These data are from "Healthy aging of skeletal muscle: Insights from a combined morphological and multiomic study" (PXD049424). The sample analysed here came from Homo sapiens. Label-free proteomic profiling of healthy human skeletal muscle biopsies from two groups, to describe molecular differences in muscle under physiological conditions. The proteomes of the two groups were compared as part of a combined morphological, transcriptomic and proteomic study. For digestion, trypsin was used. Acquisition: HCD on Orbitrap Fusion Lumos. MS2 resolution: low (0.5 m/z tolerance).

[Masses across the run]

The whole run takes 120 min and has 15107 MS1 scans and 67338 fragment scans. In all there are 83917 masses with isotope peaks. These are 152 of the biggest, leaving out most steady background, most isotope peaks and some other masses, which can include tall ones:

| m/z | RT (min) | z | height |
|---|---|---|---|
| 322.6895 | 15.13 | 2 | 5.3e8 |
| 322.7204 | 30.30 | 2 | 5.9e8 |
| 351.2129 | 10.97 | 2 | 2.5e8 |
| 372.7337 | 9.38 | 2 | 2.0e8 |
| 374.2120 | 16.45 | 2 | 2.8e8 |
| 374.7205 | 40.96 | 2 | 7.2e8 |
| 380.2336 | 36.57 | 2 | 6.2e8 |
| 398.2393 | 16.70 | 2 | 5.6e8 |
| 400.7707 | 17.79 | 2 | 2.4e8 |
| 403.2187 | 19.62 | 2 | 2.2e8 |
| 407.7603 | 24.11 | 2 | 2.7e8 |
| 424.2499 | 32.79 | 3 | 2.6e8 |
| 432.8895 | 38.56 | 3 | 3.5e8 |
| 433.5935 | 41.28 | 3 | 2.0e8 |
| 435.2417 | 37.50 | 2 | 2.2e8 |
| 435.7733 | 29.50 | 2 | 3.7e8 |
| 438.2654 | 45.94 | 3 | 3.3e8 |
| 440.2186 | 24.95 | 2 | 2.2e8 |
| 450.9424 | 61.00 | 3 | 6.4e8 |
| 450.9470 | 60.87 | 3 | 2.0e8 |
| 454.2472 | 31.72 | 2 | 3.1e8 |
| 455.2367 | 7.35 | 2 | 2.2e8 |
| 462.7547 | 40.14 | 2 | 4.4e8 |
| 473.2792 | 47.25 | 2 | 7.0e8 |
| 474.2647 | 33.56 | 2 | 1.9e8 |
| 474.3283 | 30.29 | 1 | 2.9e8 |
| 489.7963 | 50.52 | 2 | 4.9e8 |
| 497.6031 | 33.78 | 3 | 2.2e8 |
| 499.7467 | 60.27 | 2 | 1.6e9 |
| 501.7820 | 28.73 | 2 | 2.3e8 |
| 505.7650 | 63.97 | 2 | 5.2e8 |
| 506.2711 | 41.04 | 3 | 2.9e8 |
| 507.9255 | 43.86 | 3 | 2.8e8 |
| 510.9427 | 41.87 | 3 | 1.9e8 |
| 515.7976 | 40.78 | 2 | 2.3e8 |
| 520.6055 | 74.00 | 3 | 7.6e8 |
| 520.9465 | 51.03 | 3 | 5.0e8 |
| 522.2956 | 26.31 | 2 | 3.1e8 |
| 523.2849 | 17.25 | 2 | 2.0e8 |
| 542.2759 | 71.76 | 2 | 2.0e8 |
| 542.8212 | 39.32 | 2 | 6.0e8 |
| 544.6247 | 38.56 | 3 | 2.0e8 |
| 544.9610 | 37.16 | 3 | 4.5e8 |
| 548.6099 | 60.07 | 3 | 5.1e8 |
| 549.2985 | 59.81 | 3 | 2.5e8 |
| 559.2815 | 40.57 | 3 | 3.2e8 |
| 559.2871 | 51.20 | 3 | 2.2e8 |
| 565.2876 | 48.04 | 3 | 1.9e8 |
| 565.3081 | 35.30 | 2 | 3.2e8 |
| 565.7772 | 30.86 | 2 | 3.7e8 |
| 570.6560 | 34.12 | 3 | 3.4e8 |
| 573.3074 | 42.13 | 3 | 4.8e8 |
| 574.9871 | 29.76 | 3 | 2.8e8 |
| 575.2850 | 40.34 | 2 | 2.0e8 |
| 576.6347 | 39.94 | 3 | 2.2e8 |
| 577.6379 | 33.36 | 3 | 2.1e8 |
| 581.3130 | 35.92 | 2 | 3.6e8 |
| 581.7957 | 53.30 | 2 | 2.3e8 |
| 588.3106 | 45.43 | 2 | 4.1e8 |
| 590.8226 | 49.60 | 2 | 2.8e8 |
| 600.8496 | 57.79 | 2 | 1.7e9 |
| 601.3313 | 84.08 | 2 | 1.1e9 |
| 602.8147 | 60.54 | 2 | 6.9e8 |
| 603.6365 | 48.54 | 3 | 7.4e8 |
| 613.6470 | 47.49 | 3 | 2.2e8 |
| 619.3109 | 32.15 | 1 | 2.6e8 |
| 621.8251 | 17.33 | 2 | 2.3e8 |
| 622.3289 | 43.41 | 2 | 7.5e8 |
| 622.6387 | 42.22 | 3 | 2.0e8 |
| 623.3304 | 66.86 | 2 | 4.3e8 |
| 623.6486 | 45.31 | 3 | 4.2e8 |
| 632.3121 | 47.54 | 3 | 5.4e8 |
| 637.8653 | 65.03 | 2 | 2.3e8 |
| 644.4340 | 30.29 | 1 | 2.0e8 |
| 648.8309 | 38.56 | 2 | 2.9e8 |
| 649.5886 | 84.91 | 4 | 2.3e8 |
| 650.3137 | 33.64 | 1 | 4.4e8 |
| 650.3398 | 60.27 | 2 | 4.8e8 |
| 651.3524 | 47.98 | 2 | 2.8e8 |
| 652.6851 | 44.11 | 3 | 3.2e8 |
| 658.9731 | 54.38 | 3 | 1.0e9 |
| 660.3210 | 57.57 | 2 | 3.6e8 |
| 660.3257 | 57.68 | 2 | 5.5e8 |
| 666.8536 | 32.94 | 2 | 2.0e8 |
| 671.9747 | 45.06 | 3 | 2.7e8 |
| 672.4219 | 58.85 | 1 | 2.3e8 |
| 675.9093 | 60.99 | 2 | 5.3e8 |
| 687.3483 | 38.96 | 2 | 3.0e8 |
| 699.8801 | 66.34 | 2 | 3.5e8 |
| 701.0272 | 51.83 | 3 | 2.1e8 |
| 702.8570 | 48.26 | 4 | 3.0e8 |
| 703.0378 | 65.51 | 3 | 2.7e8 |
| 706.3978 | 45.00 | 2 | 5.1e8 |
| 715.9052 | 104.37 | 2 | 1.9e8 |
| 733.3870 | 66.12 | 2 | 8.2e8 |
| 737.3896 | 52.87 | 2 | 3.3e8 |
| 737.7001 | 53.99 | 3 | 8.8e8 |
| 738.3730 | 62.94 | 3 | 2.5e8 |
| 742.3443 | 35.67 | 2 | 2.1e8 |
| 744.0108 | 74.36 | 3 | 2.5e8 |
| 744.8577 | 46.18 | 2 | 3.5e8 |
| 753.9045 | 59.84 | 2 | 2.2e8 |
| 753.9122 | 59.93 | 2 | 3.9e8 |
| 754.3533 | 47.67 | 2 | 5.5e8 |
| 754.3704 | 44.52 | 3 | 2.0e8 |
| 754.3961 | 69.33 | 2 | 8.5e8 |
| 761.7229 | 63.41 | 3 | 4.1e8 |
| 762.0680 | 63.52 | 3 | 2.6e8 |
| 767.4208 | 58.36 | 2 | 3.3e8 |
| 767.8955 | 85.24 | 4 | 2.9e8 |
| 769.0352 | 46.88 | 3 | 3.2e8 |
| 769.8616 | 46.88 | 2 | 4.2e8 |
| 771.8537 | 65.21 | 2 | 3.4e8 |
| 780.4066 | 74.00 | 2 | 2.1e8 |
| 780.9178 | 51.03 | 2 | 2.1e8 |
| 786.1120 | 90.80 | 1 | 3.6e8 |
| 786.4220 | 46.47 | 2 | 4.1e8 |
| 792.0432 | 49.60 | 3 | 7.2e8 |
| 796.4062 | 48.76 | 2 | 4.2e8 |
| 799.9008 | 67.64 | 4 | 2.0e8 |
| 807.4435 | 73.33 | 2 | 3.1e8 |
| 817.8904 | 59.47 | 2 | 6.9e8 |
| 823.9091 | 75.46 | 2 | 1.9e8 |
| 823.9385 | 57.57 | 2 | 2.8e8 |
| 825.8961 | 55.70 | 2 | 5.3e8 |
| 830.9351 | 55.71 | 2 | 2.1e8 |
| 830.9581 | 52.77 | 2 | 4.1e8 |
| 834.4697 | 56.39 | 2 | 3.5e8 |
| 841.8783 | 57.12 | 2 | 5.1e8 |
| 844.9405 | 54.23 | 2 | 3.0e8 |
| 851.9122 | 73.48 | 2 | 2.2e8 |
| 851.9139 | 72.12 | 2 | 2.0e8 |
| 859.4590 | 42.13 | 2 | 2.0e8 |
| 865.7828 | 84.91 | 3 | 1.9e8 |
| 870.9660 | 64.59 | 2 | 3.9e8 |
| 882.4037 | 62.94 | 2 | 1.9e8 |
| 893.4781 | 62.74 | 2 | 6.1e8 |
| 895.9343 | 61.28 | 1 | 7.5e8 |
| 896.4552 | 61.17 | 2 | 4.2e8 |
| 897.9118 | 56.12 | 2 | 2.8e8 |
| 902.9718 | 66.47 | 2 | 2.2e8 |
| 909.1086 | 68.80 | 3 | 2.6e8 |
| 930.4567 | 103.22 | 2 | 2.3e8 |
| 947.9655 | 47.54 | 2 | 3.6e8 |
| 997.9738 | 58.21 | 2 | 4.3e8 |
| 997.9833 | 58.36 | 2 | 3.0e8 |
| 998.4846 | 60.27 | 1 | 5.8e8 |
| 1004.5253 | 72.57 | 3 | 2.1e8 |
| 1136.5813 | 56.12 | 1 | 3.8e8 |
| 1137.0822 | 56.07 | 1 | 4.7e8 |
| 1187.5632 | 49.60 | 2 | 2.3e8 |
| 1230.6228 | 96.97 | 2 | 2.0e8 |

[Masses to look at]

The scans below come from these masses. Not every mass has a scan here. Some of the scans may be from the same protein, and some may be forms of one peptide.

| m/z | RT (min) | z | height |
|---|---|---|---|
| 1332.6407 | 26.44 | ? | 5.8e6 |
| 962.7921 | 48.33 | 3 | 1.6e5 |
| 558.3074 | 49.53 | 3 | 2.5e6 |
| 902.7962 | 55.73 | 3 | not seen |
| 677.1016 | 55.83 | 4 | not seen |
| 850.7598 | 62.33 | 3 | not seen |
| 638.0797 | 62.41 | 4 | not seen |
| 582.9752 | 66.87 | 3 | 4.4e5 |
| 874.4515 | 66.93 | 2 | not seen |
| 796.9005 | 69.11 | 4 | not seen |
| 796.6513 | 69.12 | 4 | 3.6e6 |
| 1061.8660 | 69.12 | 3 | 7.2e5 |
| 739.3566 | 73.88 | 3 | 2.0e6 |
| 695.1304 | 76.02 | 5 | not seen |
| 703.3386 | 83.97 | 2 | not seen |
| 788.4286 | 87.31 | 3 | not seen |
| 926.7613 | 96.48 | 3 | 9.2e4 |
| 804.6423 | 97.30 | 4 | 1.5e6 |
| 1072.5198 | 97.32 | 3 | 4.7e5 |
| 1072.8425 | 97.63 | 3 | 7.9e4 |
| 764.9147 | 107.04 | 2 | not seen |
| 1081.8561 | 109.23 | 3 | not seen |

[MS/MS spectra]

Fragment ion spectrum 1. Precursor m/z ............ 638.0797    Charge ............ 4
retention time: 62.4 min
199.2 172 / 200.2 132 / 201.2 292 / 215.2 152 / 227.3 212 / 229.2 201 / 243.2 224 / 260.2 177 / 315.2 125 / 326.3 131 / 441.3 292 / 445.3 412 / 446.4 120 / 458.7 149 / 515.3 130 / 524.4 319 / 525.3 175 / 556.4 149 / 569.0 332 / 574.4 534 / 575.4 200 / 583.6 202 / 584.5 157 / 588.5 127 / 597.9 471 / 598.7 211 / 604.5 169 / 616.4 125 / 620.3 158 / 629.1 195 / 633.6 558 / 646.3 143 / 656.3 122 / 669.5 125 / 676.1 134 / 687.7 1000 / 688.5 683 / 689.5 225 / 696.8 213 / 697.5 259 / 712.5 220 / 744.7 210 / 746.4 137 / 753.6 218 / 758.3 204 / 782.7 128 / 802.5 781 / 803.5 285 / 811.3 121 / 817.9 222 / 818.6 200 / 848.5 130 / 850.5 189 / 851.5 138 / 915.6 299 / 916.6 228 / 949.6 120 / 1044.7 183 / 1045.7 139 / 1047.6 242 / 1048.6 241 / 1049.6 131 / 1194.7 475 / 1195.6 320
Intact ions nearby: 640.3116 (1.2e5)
Peak identities: 260.2 is y2, 445.3 is y4, 446.4 is y4 13C, 524.4 is b9(2+), 556.4 is y5-H2O, 574.4 is y5, 575.4 is y5 13C, 597.9 is b10(2+), 633.6 is p-H2O(4+), 646.3 is b11(2+), 669.5 is y6-H2O or y12-H2O(2+), 687.7 is y6, 753.6 is b13(2+), 802.5 is y7, 803.5 is y7 13C, 817.9 is y14(2+) or b14(2+), 915.6 is y8, 1044.7 is y9, 1045.7 is y9 13C, 1047.6 is b9, 1194.7 is b10, 1195.6 is b10 13C
Top candidate: NLAHQHQSMFPTLEIDIEGQLK
Estimated confidence: 99%

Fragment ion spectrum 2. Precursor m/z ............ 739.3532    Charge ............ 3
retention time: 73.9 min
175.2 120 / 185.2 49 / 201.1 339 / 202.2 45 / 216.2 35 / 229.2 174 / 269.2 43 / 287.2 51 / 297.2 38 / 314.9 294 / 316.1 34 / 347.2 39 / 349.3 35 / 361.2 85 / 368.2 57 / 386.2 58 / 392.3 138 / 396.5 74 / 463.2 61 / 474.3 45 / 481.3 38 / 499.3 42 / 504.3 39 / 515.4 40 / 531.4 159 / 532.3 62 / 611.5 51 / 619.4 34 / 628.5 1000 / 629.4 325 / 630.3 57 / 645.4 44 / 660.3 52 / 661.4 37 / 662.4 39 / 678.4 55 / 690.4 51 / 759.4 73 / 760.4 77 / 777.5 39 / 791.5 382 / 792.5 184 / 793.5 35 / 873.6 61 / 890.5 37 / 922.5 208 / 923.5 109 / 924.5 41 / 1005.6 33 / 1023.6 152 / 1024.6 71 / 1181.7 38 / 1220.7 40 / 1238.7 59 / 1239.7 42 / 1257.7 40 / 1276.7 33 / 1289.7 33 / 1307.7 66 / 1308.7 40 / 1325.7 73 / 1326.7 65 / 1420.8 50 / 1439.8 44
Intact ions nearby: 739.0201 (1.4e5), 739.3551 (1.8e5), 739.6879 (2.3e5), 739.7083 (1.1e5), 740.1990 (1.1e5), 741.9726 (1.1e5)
Peak identities: 175.2 is y1, 201.1 is a2, 229.2 is b2, 314.9 is y6(2+), 361.2 is y3, 392.3 is b3, 396.5 is y7(2+), 463.2 is b4, 474.3 is y4, 531.4 is y5, 532.3 is y5 13C, 628.5 is y6, 629.4 is y6 13C, 660.3 is b6-H2O, 678.4 is b6, 759.4 is b7-H2O, 777.5 is b7, 791.5 is y7, 792.5 is y7 13C, 873.6 is b8-NH3, 890.5 is b8, 922.5 is y8, 923.5 is y8 13C, 1005.6 is y9-H2O, 1023.6 is y9, 1024.6 is y9 13C, 1181.7 is y11, 1238.7 is y12, 1239.7 is y12 13C, 1276.7 is b13-NH3, 1307.7 is y13-H2O, 1325.7 is y13, 1326.7 is y13 13C
Top candidate: DLYANTVLSGGTTMYPGIADR via the M+1 peak
Estimated confidence: 70%

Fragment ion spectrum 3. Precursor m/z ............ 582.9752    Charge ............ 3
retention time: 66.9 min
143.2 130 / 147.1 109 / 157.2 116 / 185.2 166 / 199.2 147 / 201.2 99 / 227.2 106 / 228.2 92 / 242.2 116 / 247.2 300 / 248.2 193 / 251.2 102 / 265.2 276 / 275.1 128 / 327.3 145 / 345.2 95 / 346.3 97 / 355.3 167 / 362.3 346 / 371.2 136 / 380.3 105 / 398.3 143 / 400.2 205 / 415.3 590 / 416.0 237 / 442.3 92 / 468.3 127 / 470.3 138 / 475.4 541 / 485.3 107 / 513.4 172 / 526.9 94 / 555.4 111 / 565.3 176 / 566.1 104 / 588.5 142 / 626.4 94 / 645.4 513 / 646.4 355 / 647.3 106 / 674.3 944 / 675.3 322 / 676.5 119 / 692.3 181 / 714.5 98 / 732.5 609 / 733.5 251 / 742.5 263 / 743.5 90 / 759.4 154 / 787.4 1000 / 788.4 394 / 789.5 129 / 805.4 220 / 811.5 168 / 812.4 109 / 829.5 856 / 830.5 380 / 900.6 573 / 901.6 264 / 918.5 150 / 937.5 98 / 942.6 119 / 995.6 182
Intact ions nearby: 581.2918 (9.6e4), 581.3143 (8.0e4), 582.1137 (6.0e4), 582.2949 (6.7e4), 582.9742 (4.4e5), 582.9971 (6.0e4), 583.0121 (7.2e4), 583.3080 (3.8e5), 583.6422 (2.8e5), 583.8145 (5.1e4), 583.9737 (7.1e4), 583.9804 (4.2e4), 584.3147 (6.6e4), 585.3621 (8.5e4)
Peak identities: 147.1 is y1, 248.2 is y2, 265.2 is a2, 275.1 is b2-H2O, 345.2 is y3-NH3, 362.3 is y3, 415.3 is y8(2+), 475.4 is y4, 555.4 is b4, 588.5 is y5, 645.4 is y6, 674.3 is b5-H2O, 675.3 is b5-H2O 13C, 692.3 is b5, 732.5 is y7, 733.5 is y7 13C, 805.4 is b6, 829.5 is y8, 830.5 is y8 13C, 918.5 is b7, 942.6 is y9
Top candidate: EYDFHLLPSGIINTK
Estimated confidence: 99%

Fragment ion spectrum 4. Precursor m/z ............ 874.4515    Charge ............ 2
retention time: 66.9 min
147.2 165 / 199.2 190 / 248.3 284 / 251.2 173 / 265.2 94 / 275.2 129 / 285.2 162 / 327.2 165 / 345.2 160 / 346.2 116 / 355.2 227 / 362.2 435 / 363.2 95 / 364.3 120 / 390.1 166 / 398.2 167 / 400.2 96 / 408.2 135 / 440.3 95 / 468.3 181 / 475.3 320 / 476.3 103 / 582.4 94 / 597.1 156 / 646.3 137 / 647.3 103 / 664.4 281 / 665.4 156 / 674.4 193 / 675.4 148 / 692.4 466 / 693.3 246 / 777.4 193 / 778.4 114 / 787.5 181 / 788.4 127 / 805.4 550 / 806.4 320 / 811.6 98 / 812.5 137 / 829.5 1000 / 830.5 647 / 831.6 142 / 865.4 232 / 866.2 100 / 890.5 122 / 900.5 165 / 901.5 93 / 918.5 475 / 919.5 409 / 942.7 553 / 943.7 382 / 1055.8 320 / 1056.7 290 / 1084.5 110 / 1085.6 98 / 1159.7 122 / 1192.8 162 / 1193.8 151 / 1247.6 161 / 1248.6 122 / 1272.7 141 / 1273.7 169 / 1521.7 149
Peak identities: 147.2 is y1, 248.3 is y2, 265.2 is a2, 275.2 is b2-H2O, 345.2 is y3-NH3, 362.2 is y3, 363.2 is y3 13C, 390.1 is b3-H2O, 408.2 is b3, 475.3 is y4, 476.3 is y4 13C, 597.1 is y11(2+), 664.4 is a5, 674.4 is b5-H2O, 692.4 is b5, 693.3 is b5 13C, 777.4 is a6, 787.5 is b6-H2O, 805.4 is b6, 806.4 is b6 13C, 811.6 is y8-H2O, 812.5 is y8-NH3, 829.5 is y8, 830.5 is y8 13C, 900.5 is b7-H2O, 901.5 is b7-H2O 13C, 918.5 is b7, 942.7 is y9, 943.7 is y9 13C, 1055.8 is y10, 1084.5 is b9-H2O, 1159.7 is b10, 1192.8 is y11, 1193.8 is y11 13C, 1272.7 is b11
Top candidate: EYDFHLLPSGIINTK via the M+1 peak
Estimated confidence: 45%
Also possible: EYDFHLLPSGIIN(deam)TK 35%

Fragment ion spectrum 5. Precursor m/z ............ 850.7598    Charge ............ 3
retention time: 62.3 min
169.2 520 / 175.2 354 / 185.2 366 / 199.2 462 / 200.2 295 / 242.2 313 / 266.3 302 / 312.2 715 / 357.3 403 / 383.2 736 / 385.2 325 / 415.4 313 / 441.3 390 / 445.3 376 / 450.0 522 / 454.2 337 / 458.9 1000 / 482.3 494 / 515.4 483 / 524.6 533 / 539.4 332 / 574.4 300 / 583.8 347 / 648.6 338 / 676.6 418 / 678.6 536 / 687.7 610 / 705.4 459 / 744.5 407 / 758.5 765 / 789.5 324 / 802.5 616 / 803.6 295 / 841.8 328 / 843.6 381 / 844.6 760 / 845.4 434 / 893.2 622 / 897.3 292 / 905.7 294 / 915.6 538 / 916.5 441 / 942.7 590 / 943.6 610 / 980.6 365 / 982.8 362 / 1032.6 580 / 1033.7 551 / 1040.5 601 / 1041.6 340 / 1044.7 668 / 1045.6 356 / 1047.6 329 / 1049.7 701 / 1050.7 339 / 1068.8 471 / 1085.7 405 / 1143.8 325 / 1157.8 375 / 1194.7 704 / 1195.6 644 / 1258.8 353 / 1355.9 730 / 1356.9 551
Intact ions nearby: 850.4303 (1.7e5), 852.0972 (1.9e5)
Peak identities: nothing assigned
Top candidate: unknown

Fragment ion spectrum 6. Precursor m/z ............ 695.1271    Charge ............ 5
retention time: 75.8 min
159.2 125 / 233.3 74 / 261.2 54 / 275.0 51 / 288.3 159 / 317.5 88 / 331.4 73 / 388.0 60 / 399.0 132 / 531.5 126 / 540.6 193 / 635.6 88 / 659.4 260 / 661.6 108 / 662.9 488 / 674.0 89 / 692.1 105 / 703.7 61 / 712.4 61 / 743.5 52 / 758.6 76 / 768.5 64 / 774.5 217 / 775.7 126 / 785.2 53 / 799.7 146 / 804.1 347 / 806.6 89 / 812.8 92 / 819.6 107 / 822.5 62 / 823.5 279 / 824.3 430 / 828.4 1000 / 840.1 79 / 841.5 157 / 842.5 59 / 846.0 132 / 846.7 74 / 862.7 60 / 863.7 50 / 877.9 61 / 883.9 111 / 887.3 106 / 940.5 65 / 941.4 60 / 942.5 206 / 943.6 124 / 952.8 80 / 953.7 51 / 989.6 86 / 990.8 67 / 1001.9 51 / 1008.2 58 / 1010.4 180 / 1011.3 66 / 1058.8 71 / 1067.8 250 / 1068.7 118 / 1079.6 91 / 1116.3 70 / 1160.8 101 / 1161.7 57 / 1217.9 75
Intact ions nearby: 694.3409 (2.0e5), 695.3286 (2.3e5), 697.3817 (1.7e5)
Peak identities: 159.2 is immonium W, 261.2 is a2, 288.3 is y2, 540.6 is y8(2+), 635.6 is y14(3+), 674.0 is y15(3+), 758.6 is y11(2+), 774.5 is y17(3+), 785.2 is b13(2+), 822.5 is y12(2+), 823.5 is y6-H2O, 841.5 is y6, 842.5 is y6 13C, 846.0 is y19(3+), 887.3 is y13(2+), 942.5 is y7, 943.6 is y7 13C, 952.8 is y14(2+), 1010.4 is y15(2+), 1067.8 is y16(2+), 1079.6 is y8, 1160.8 is y17(2+), 1217.9 is y18(2+)
Top candidate: (fo)-YPIEHGIVTNWDDMEKIWHHTFYNELR
Estimated confidence: 35%
Also possible: YPIEHGIVT(fo)NWDDMEKIWHHTFYNELR 10%; YPIEHGVVTNWDDM(ox)EKIWYHTFYNELR 5%

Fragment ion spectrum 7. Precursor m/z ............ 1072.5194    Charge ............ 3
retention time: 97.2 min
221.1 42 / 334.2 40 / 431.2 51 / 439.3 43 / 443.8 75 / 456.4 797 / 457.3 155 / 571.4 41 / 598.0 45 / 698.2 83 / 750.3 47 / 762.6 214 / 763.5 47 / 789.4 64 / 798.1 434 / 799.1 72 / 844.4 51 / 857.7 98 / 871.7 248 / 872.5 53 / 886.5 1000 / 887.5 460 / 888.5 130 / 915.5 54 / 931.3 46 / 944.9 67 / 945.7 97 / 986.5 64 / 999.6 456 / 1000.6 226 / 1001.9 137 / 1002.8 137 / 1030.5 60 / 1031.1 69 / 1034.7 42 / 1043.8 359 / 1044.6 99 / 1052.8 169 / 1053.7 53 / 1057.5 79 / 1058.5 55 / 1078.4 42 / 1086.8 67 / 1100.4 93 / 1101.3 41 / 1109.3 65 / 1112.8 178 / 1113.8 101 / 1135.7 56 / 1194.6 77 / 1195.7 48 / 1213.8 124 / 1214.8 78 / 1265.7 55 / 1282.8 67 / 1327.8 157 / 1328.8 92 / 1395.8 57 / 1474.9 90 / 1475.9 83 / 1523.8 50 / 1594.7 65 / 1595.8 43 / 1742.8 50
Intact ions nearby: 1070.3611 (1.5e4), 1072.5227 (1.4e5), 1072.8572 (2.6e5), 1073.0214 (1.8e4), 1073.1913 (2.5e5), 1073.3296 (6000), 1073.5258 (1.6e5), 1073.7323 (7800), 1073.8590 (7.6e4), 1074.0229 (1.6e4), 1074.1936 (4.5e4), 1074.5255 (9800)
Peak identities: 221.1 is b2, 334.2 is b3, 439.3 is y4-NH3, 443.8 is y8(2+), 456.4 is y4, 457.3 is y4 13C, 571.4 is y5, 598.0 is b11(2+), 698.2 is b13(2+), 762.6 is b14(2+), 798.1 is b15(2+), 844.4 is b7, 871.7 is b16(2+), 886.5 is y8, 887.5 is y8 13C, 915.5 is b8, 944.9 is b17(2+), 986.5 is b9, 999.6 is y9, 1000.6 is y9 13C, 1002.8 is y18-H2O(2+), 1043.8 is b19-H2O(2+), 1052.8 is b19(2+), 1057.5 is b10, 1058.5 is b10 13C, 1100.4 is b20-H2O(2+) or b20-NH3(2+), 1109.3 is b20(2+), 1112.8 is y10, 1113.8 is y10 13C, 1194.6 is b11, 1195.7 is b11 13C, 1213.8 is y11, 1214.8 is y11 13C, 1265.7 is b12, 1327.8 is y12, 1328.8 is y12 13C, 1474.9 is y13, 1475.9 is y13 13C, 1523.8 is b14, 1594.7 is b15, 1595.8 is b15 13C
Top candidate: GYLEDEHAAAHAEEAFFNTILPAFDPALR
Estimated confidence: 99%

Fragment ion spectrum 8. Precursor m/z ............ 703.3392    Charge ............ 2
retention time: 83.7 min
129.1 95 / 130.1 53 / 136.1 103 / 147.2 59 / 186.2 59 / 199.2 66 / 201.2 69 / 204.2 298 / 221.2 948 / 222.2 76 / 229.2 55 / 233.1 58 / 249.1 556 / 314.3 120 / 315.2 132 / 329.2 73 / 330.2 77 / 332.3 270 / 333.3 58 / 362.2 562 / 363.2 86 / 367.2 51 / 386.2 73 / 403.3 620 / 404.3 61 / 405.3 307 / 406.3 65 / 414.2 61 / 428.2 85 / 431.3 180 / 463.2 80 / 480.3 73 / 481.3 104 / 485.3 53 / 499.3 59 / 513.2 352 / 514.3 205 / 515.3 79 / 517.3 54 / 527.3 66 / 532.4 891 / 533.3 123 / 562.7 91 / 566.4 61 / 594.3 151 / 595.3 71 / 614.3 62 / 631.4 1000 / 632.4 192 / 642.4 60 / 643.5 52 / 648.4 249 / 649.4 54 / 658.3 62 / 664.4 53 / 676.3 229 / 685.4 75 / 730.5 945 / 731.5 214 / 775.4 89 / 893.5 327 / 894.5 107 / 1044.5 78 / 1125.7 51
Peak identities: 129.1 is y1-H2O, 136.1 is immonium Y, 147.2 is y1, 186.2 is y2-H2O, 204.2 is y2, 221.2 is a2, 249.1 is b2, 314.3 is y3-H2O, 315.2 is y3-NH3, 332.3 is y3, 362.2 is b3, 363.2 is b3 13C, 386.2 is y4-NH3, 403.3 is y4, 404.3 is y4 13C, 485.3 is a4, 513.2 is b4, 532.4 is y5, 533.3 is y5 13C, 614.3 is y6-NH3, 631.4 is y6, 632.4 is y6 13C, 648.4 is a5, 658.3 is b5-H2O, 676.3 is b5, 730.5 is y7, 731.5 is y7 13C, 775.4 is b6, 893.5 is y8, 894.5 is y8 13C, 1044.5 is y9
Top candidate: TFLC(triox)YVVEAQGK
Estimated confidence: 90%

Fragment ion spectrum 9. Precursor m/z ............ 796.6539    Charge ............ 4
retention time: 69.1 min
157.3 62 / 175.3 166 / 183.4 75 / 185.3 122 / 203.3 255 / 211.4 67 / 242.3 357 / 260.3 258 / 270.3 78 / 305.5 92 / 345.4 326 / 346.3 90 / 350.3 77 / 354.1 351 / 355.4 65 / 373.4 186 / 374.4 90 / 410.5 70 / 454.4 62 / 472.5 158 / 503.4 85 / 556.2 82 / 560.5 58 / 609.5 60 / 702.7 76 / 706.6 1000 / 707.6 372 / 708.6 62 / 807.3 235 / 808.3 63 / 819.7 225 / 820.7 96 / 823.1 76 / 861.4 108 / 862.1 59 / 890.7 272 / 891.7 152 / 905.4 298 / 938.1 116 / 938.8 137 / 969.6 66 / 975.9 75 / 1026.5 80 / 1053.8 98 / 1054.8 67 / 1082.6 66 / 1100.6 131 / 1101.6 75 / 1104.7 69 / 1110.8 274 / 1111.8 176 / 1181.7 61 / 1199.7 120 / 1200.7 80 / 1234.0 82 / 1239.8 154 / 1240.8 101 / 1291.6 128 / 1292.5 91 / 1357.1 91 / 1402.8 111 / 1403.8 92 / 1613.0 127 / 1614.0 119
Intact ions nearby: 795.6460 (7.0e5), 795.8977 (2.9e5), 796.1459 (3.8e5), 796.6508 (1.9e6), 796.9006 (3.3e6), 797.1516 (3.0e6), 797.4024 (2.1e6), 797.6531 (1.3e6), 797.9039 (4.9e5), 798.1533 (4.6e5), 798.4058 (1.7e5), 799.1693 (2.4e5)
Peak identities: 157.3 is y1-H2O, 175.3 is y1, 185.3 is b2-H2O, 203.3 is b2, 242.3 is b3-H2O, 260.3 is b3, 270.3 is y2-H2O, 305.5 is y5(2+), 345.4 is a4, 354.1 is y6(2+), 355.4 is b4-H2O, 373.4 is b4, 410.5 is y7(2+), 472.5 is y4, 556.2 is y10(2+), 609.5 is y5, 706.6 is y6, 707.6 is y6 13C, 807.3 is y14(2+), 819.7 is y7, 820.7 is y7 13C, 823.1 is y23(3+), 861.4 is y24(3+), 890.7 is y8, 938.1 is y26(3+), 1026.5 is y18(2+), 1053.8 is y9, 1054.8 is y9 13C, 1110.8 is y10, 1111.8 is y10 13C, 1234.0 is y23(2+), 1239.8 is y11, 1240.8 is y11 13C, 1291.6 is y24(2+), 1357.1 is y25(2+) or b26(2+), 1402.8 is y12, 1403.8 is y12 13C, 1613.0 is y14, 1614.0 is y14 13C
Top candidate: TTGIVMDSGDGVTHTVPIYEGYALPHAILR
Estimated confidence: 90%

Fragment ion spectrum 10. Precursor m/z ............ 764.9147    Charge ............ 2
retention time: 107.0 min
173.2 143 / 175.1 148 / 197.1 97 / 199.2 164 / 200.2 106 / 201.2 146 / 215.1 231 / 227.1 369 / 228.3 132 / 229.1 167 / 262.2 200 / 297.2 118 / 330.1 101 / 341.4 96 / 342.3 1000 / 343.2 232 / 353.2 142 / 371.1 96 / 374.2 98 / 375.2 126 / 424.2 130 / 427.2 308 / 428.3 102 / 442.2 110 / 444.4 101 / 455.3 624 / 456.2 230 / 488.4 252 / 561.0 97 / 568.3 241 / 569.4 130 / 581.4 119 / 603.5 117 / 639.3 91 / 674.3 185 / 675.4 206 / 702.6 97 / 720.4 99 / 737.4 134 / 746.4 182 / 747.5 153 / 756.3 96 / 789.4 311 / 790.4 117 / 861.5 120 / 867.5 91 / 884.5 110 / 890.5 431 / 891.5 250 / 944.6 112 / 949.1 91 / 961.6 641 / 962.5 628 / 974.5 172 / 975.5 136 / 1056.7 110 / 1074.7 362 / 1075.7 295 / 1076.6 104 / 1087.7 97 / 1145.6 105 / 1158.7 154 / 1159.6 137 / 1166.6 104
Peak identities: 175.1 is y1, 199.2 is a2, 227.1 is b2, 262.2 is y2, 342.3 is b3, 375.2 is y3, 427.2 is a4, 455.3 is b4, 456.2 is b4 13C, 488.4 is y4, 568.3 is b5, 603.5 is y5, 639.3 is b6, 674.3 is y6, 789.4 is y7, 790.4 is y7 13C, 890.5 is y8, 891.5 is y8 13C, 961.6 is y9, 1074.7 is y10, 1075.7 is y10 13C
Top candidate: (fo)-VVDLLATDADIISR
Estimated confidence: 85%

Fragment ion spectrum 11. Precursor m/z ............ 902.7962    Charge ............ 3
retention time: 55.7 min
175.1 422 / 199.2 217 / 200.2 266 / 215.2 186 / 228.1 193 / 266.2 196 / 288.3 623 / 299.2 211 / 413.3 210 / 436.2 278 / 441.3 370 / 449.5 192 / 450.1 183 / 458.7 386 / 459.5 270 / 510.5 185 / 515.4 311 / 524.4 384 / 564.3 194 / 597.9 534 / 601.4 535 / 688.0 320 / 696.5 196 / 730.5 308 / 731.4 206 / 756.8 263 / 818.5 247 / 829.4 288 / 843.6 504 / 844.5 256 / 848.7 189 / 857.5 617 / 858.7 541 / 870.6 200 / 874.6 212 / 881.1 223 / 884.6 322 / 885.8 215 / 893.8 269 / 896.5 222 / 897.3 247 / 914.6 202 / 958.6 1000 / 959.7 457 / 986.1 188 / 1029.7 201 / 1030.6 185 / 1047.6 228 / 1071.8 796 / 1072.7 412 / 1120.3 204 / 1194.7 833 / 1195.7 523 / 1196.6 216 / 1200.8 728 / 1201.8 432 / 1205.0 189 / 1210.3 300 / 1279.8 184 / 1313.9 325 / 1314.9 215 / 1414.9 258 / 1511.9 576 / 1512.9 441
Peak identities: 175.1 is y1, 200.2 is a2, 228.1 is b2, 299.2 is b3, 436.2 is b4, 524.4 is b9(2+), 564.3 is b5, 597.9 is b10(2+), 601.4 is y5, 688.0 is b12-H2O(2+), 730.5 is y6, 756.8 is y13(2+), 829.4 is b7, 843.6 is y7, 844.5 is y7 13C, 874.6 is b15(2+), 896.5 is p-H2O(3+), 958.6 is y8, 959.7 is y8 13C, 1047.6 is b9, 1071.8 is y9, 1072.7 is y9 13C, 1194.7 is b10, 1195.7 is b10 13C, 1200.8 is y10, 1201.8 is y10 13C, 1313.9 is y11, 1314.9 is y11 13C, 1414.9 is y12, 1511.9 is y13, 1512.9 is y13 13C
Top candidate: NLAHQHQSMFPTLEIDIEGQLKR via the M+1 peak
Estimated confidence: 75%

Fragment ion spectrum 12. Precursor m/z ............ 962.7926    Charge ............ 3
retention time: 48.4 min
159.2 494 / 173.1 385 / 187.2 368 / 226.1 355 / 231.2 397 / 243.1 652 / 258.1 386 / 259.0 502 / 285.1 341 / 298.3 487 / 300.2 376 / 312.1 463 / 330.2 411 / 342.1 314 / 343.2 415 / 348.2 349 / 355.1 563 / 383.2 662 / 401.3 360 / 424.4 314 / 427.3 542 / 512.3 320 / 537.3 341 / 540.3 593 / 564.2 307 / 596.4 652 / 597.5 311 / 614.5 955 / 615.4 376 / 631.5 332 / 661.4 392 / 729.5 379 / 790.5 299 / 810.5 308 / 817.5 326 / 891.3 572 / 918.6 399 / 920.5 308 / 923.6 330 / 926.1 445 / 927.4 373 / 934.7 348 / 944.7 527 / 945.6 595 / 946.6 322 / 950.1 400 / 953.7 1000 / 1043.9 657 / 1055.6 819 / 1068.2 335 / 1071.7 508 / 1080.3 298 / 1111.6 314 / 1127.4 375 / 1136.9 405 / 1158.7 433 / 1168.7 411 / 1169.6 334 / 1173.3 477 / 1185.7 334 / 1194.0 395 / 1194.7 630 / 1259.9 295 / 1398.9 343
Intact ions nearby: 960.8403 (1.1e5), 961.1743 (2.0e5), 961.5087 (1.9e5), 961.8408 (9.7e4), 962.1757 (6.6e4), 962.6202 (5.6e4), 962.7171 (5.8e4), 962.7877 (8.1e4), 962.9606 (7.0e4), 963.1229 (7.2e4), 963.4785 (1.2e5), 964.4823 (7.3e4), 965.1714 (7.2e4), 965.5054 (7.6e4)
Peak identities: 231.2 is a2, 259.0 is b2, 330.2 is b3, 401.3 is b4, 614.5 is y5, 615.4 is y5 13C, 729.5 is y6, 790.5 is y22-H2O(3+), 1043.9 is y19(2+), 1071.7 is y9, 1158.7 is b12 or y21(2+), 1185.7 is b23(2+), 1194.0 is y22(2+)
Top candidate: EEAAVATEAASQNGEDLENLDDPEKLK
Estimated confidence: 90%

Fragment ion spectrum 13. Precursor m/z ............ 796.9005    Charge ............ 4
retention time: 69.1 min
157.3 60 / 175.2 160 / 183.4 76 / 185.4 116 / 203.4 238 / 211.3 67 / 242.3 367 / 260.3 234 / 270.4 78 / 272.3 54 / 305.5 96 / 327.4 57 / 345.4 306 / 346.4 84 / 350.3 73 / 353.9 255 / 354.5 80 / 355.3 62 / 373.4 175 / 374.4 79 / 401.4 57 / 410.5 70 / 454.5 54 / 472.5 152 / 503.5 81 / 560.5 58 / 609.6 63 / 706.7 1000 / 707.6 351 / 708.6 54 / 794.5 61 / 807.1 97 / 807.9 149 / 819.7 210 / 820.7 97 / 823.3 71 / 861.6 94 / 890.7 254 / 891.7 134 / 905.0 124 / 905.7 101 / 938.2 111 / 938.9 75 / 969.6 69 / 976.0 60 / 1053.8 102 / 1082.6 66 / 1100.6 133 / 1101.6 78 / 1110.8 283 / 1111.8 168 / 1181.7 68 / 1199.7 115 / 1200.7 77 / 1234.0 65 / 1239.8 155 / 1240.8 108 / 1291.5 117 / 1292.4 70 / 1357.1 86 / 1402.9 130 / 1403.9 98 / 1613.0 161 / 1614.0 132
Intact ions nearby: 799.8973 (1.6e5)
Peak identities: nothing assigned
Top candidate: unknown

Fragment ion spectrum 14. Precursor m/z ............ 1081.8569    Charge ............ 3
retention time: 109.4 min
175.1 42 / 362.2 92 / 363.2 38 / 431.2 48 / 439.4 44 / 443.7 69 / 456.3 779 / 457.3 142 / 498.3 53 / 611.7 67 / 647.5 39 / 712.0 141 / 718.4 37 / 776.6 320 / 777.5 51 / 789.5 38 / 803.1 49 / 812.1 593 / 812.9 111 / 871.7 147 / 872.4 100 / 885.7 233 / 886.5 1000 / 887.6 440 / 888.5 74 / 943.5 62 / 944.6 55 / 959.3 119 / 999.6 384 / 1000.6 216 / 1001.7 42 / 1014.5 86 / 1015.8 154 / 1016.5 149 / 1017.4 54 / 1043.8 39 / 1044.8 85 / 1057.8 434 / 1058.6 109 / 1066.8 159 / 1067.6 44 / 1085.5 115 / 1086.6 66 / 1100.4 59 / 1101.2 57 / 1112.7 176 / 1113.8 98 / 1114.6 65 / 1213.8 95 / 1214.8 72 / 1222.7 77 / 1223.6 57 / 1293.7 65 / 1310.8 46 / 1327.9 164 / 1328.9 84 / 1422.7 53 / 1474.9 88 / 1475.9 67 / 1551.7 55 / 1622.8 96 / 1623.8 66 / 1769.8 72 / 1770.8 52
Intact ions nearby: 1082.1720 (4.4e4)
Relative to scan 7, the neutral mass is about 28.01 Da heavier. The peaks in common include scan 7's y4, y8, y9, y10, y11, y12 and y13. Shifted by that mass: scan 7's b3 to 362.2, b7 to 872.4, b8 to 943.5, b9 to 1014.5, b10 to 1085.5.
Peak identities: 175.1 is y1, 362.2 is b3, 439.4 is y4-NH3, 456.3 is y4, 457.3 is y4 13C, 647.5 is b12(2+), 712.0 is b13(2+), 718.4 is y6, 776.6 is b14(2+), 789.5 is y7, 872.4 is b7, 885.7 is b16(2+), 886.5 is y8, 887.6 is y8 13C, 943.5 is b8, 959.3 is b17(2+), 999.6 is y9, 1000.6 is y9 13C, 1014.5 is b9, 1015.8 is b18(2+), 1057.8 is b19-H2O(2+), 1066.8 is b19(2+), 1085.5 is b10, 1086.6 is b10 13C, 1112.7 is y10, 1113.8 is y10 13C, 1213.8 is y11, 1214.8 is y11 13C, 1222.7 is b11, 1223.6 is b11 13C, 1293.7 is b12, 1327.9 is y12, 1328.9 is y12 13C, 1422.7 is b13, 1474.9 is y13, 1475.9 is y13 13C, 1551.7 is b14, 1622.8 is b15, 1623.8 is b15 13C, 1769.8 is b16, 1770.8 is b16 13C
Top candidate: (fo)-GYLEDEHAAAHAEEAFFNTILPAFDPALR
Estimated confidence: 50%

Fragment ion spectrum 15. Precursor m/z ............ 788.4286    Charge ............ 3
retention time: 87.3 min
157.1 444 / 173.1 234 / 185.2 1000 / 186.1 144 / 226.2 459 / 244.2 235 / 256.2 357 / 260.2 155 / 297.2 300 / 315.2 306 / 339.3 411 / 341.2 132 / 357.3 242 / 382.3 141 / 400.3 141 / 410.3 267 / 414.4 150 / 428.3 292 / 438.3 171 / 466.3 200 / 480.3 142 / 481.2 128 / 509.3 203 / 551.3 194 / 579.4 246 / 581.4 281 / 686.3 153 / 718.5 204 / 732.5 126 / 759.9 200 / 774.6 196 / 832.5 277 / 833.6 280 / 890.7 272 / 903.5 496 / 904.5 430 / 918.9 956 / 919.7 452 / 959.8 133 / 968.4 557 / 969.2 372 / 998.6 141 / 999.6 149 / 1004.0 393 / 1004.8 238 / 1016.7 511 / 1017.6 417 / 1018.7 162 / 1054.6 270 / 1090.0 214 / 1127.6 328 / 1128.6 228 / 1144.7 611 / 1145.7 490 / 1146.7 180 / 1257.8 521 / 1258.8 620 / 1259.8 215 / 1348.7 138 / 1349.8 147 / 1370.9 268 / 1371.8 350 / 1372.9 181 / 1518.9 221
Peak identities: 157.1 is a2, 185.2 is b2, 256.2 is b3, 260.2 is y2, 339.3 is b4-H2O, 357.3 is b4, 400.3 is a5, 410.3 is b5-H2O, 428.3 is b5, 480.3 is y4, 509.3 is y9(2+) or b6-H2O, 581.4 is y5, 686.3 is y12(2+), 718.5 is y6, 759.9 is y13(2+), 833.6 is y7 or y14(2+), 890.7 is y16(2+), 904.5 is y8, 918.9 is y17(2+), 959.8 is y18-H2O(2+), 968.4 is y18(2+), 999.6 is y9-H2O, 1004.0 is y19(2+), 1017.6 is y9, 1018.7 is y9 13C, 1054.6 is y20(2+), 1090.0 is y21(2+), 1127.6 is y10-H2O, 1258.8 is y11, 1259.8 is y11 13C, 1371.8 is y12, 1372.9 is y12 13C, 1518.9 is y13
Top candidate: LAATAVGGGFFLLQLAN(deam)HTGYIK
Estimated confidence: 55%
Also possible: LAATAVGGGFFLLQ(deam)LANHTGYIK 30%

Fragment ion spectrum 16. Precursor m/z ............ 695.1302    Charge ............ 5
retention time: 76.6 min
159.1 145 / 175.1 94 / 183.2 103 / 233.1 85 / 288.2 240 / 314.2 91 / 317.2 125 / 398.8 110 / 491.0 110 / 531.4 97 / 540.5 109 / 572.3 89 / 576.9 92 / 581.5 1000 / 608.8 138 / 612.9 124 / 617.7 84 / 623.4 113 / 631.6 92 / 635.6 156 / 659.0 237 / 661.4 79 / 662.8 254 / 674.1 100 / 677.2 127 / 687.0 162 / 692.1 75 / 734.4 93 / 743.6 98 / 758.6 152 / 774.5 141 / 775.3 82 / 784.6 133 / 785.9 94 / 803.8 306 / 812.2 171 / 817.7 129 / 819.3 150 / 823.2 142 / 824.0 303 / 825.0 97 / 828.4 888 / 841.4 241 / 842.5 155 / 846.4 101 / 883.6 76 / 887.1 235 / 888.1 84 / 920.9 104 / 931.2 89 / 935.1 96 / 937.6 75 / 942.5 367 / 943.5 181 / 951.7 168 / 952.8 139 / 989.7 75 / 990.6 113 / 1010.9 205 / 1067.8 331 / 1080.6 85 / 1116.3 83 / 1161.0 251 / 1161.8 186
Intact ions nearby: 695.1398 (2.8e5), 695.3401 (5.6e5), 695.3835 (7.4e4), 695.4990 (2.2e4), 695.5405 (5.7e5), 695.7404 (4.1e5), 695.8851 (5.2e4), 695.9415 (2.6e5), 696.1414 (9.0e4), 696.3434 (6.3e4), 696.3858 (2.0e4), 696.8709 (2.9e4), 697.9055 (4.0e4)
Peak identities: 159.1 is immonium W, 175.1 is y1, 288.2 is y2, 531.4 is y4 or b4, 540.5 is y8(2+), 576.9 is b10(2+), 608.8 is y9(2+), 635.6 is y14(3+), 758.6 is y11(2+), 812.2 is y18(3+), 841.4 is y6, 842.5 is y6 13C, 887.1 is y13(2+), 937.6 is b8, 942.5 is y7, 943.5 is y7 13C, 1067.8 is y16(2+), 1161.0 is y17(2+)
Top candidate: (fo)-YPIEHGIVTNWDDMEKIWHHTFYNELR
Estimated confidence: 75%

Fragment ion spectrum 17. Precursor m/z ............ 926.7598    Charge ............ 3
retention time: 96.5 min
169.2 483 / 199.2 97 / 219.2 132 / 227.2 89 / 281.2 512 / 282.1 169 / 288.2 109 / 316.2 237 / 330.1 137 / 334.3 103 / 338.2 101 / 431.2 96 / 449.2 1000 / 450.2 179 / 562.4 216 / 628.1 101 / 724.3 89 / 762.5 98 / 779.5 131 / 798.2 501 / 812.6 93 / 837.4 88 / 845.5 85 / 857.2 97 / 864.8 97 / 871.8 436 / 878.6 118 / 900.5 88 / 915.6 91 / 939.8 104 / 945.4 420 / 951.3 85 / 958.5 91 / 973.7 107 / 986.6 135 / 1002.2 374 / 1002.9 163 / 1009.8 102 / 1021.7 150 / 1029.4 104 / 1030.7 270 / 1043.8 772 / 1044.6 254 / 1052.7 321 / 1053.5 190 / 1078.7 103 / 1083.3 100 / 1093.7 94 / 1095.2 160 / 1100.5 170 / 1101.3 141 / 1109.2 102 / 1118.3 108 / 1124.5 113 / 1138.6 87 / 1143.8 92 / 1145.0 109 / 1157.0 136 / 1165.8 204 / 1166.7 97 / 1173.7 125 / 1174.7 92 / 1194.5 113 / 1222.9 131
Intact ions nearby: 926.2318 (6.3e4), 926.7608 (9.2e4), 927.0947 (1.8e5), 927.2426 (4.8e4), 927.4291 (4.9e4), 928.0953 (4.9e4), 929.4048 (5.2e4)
Against scan 7, this peptide measures about 437.28 Da lighter. Recurring here: scan 7's b9, b11, b14(2+), b15(2+), b16(2+), b17(2+), b19(2+) and b20(2+). Moved by the same mass: that scan's y8 to 449.2 (y4 here), y9 to 562.4 (y5 here).
Peak identities: 281.2 is y2, 316.2 is b3-H2O, 334.3 is b3, 431.2 is y4-H2O, 449.2 is y4, 450.2 is y4 13C, 562.4 is y5, 762.5 is b14(2+), 798.2 is b15(2+), 871.8 is b16(2+), 915.6 is b8, 945.4 is b17(2+), 986.6 is b9, 1002.2 is b18(2+), 1043.8 is b19-H2O(2+), 1052.7 is b19(2+), 1109.2 is b20(2+), 1165.8 is b21(2+), 1194.5 is b11
Top candidate: GYLEDEHAAAHAEEAFFNTILPAFD
Estimated confidence: 99%

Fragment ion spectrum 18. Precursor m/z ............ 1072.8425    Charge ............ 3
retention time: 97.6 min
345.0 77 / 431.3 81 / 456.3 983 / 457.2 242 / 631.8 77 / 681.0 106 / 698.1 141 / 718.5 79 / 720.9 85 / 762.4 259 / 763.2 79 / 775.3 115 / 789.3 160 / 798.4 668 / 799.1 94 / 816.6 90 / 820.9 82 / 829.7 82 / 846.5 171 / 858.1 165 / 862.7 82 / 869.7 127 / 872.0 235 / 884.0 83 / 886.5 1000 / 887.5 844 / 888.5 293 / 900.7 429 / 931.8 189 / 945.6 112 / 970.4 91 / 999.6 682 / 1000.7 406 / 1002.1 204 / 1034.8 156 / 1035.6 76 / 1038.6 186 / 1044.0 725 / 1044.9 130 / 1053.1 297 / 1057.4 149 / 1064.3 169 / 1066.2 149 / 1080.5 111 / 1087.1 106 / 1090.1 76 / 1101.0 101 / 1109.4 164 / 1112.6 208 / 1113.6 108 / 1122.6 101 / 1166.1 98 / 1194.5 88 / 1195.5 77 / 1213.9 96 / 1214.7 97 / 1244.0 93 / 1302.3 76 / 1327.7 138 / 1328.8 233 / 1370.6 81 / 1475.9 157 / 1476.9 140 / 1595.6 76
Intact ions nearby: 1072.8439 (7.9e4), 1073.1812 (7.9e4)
Peak identities: nothing assigned
Top candidate: no peptide assigned

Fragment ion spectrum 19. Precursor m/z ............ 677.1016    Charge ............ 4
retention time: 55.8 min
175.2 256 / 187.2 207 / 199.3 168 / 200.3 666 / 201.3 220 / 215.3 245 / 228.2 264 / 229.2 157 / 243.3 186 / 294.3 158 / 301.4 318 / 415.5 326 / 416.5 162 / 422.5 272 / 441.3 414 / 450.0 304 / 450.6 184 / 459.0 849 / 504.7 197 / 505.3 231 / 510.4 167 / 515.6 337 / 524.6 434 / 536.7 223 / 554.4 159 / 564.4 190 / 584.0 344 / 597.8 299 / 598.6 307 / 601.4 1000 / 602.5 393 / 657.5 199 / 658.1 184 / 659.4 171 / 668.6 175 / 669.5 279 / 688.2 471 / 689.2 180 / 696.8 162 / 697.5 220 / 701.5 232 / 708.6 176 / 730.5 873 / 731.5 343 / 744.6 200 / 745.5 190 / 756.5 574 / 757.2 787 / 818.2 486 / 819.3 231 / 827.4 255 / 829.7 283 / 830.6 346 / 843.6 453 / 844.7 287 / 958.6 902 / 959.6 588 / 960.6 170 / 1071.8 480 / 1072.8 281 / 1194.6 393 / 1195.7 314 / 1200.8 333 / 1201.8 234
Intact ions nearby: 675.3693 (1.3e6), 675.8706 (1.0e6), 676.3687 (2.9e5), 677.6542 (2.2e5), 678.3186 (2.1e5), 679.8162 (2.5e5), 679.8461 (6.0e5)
Against scan 1, the neutral mass is about 156.09 Da heavier. Shared peaks include scan 1's b9(2+) and b10. Shifted by that mass: that scan's y4 to 601.4 (y5 here), y5 to 730.5 (y6 here), y6 to 843.6 (y7 here), y7 to 958.6 (y8 here), y9 to 1200.8 (y10 here).
Peak identities: 175.2 is y1, 200.3 is a2, 228.2 is b2, 301.4 is y5(2+), 415.5 is b7(2+), 422.5 is y7(2+), 459.0 is b8(2+), 524.6 is b9(2+), 536.7 is y9(2+), 564.4 is b5, 601.4 is y5, 602.5 is y5 13C, 657.5 is y11(2+), 696.8 is b12(2+), 701.5 is b6, 730.5 is y6, 731.5 is y6 13C, 744.6 is b13-H2O(2+), 756.5 is y13(2+), 818.2 is b14(2+), 843.6 is y7, 844.7 is y7 13C, 958.6 is y8, 959.6 is y8 13C, 1071.8 is y9 or y18(2+), 1194.6 is b10, 1195.7 is b10 13C, 1200.8 is y10, 1201.8 is y10 13C
Top candidate: NLAHQHQSMFPTLEIDIEGQLKR
Estimated confidence: 99%

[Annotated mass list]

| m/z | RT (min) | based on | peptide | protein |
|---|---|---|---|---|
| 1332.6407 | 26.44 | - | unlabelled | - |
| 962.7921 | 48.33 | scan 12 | EEAAVATEAASQNGEDLENLDDPEKLK | APOBEC2 |
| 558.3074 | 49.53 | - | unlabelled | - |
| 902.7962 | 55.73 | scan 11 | NLAHQHQSMFPTLEIDIEGQLKR via the M+1 peak (uncertain) | ADSS1, if the peptide is right |
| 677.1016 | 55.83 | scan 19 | NLAHQHQSMFPTLEIDIEGQLKR | ADSS1 |
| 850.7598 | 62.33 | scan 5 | unlabelled | - |
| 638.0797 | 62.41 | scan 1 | NLAHQHQSMFPTLEIDIEGQLK | ADSS1 |
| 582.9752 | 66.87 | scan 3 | EYDFHLLPSGIINTK | ADSS1 |
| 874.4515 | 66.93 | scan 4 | EYDFHLLPSGIINTK via the M+1 peak (only a guess) | ADSS1, if the peptide is right |
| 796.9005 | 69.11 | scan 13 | unlabelled | - |
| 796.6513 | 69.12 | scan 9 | TTGIVMDSGDGVTHTVPIYEGYALPHAILR | ACTB (or a close relative) |
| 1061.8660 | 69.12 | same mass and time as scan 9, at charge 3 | TTGIVMDSGDGVTHTVPIYEGYALPHAILR | ACTB (or a close relative) |
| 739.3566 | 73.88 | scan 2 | DLYANTVLSGGTTMYPGIADR via the M+1 peak (uncertain) | ACTB (or a close relative), if the peptide is right |
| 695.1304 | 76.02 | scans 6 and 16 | (fo)-YPIEHGIVTNWDDMEKIWHHTFYNELR (uncertain) | ACTB (or a close relative), if the peptide is right |
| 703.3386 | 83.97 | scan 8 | TFLC(triox)YVVEAQGK | APOBEC2 |
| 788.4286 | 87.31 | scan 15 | LAATAVGGGFFLLQLAN(deam)HTGYIK (site uncertain) | FUNDC2 |
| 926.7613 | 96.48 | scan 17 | GYLEDEHAAAHAEEAFFNTILPAFD | APOBEC2 |
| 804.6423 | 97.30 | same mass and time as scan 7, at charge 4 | GYLEDEHAAAHAEEAFFNTILPAFDPALR | APOBEC2 |
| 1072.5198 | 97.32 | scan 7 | GYLEDEHAAAHAEEAFFNTILPAFDPALR | APOBEC2 |
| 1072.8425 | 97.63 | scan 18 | unlabelled | - |
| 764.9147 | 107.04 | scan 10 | (fo)-VVDLLATDADIISR | ADSS1 |
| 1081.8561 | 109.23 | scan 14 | (fo)-GYLEDEHAAAHAEEAFFNTILPAFDPALR (uncertain) | APOBEC2, if the peptide is right |

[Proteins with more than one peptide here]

- Scans 1, 3, 10 and 19: 4 peptides of Adenylosuccinate synthetase isozyme 1 (ADSS1, Q8N142). These scans cover residues 49-62, 79-93 and 198-220 of its 457 residues. Scans 4 and 11 may belong here too.
- Scans 7, 8, 12 and 17: 4 peptides of C->U-editing enzyme APOBEC-2 (APOBEC2, Q9Y235). These scans cover residues 5-31, 68-79 and 88-116 of its 224 residues. Scan 14 may belong here too.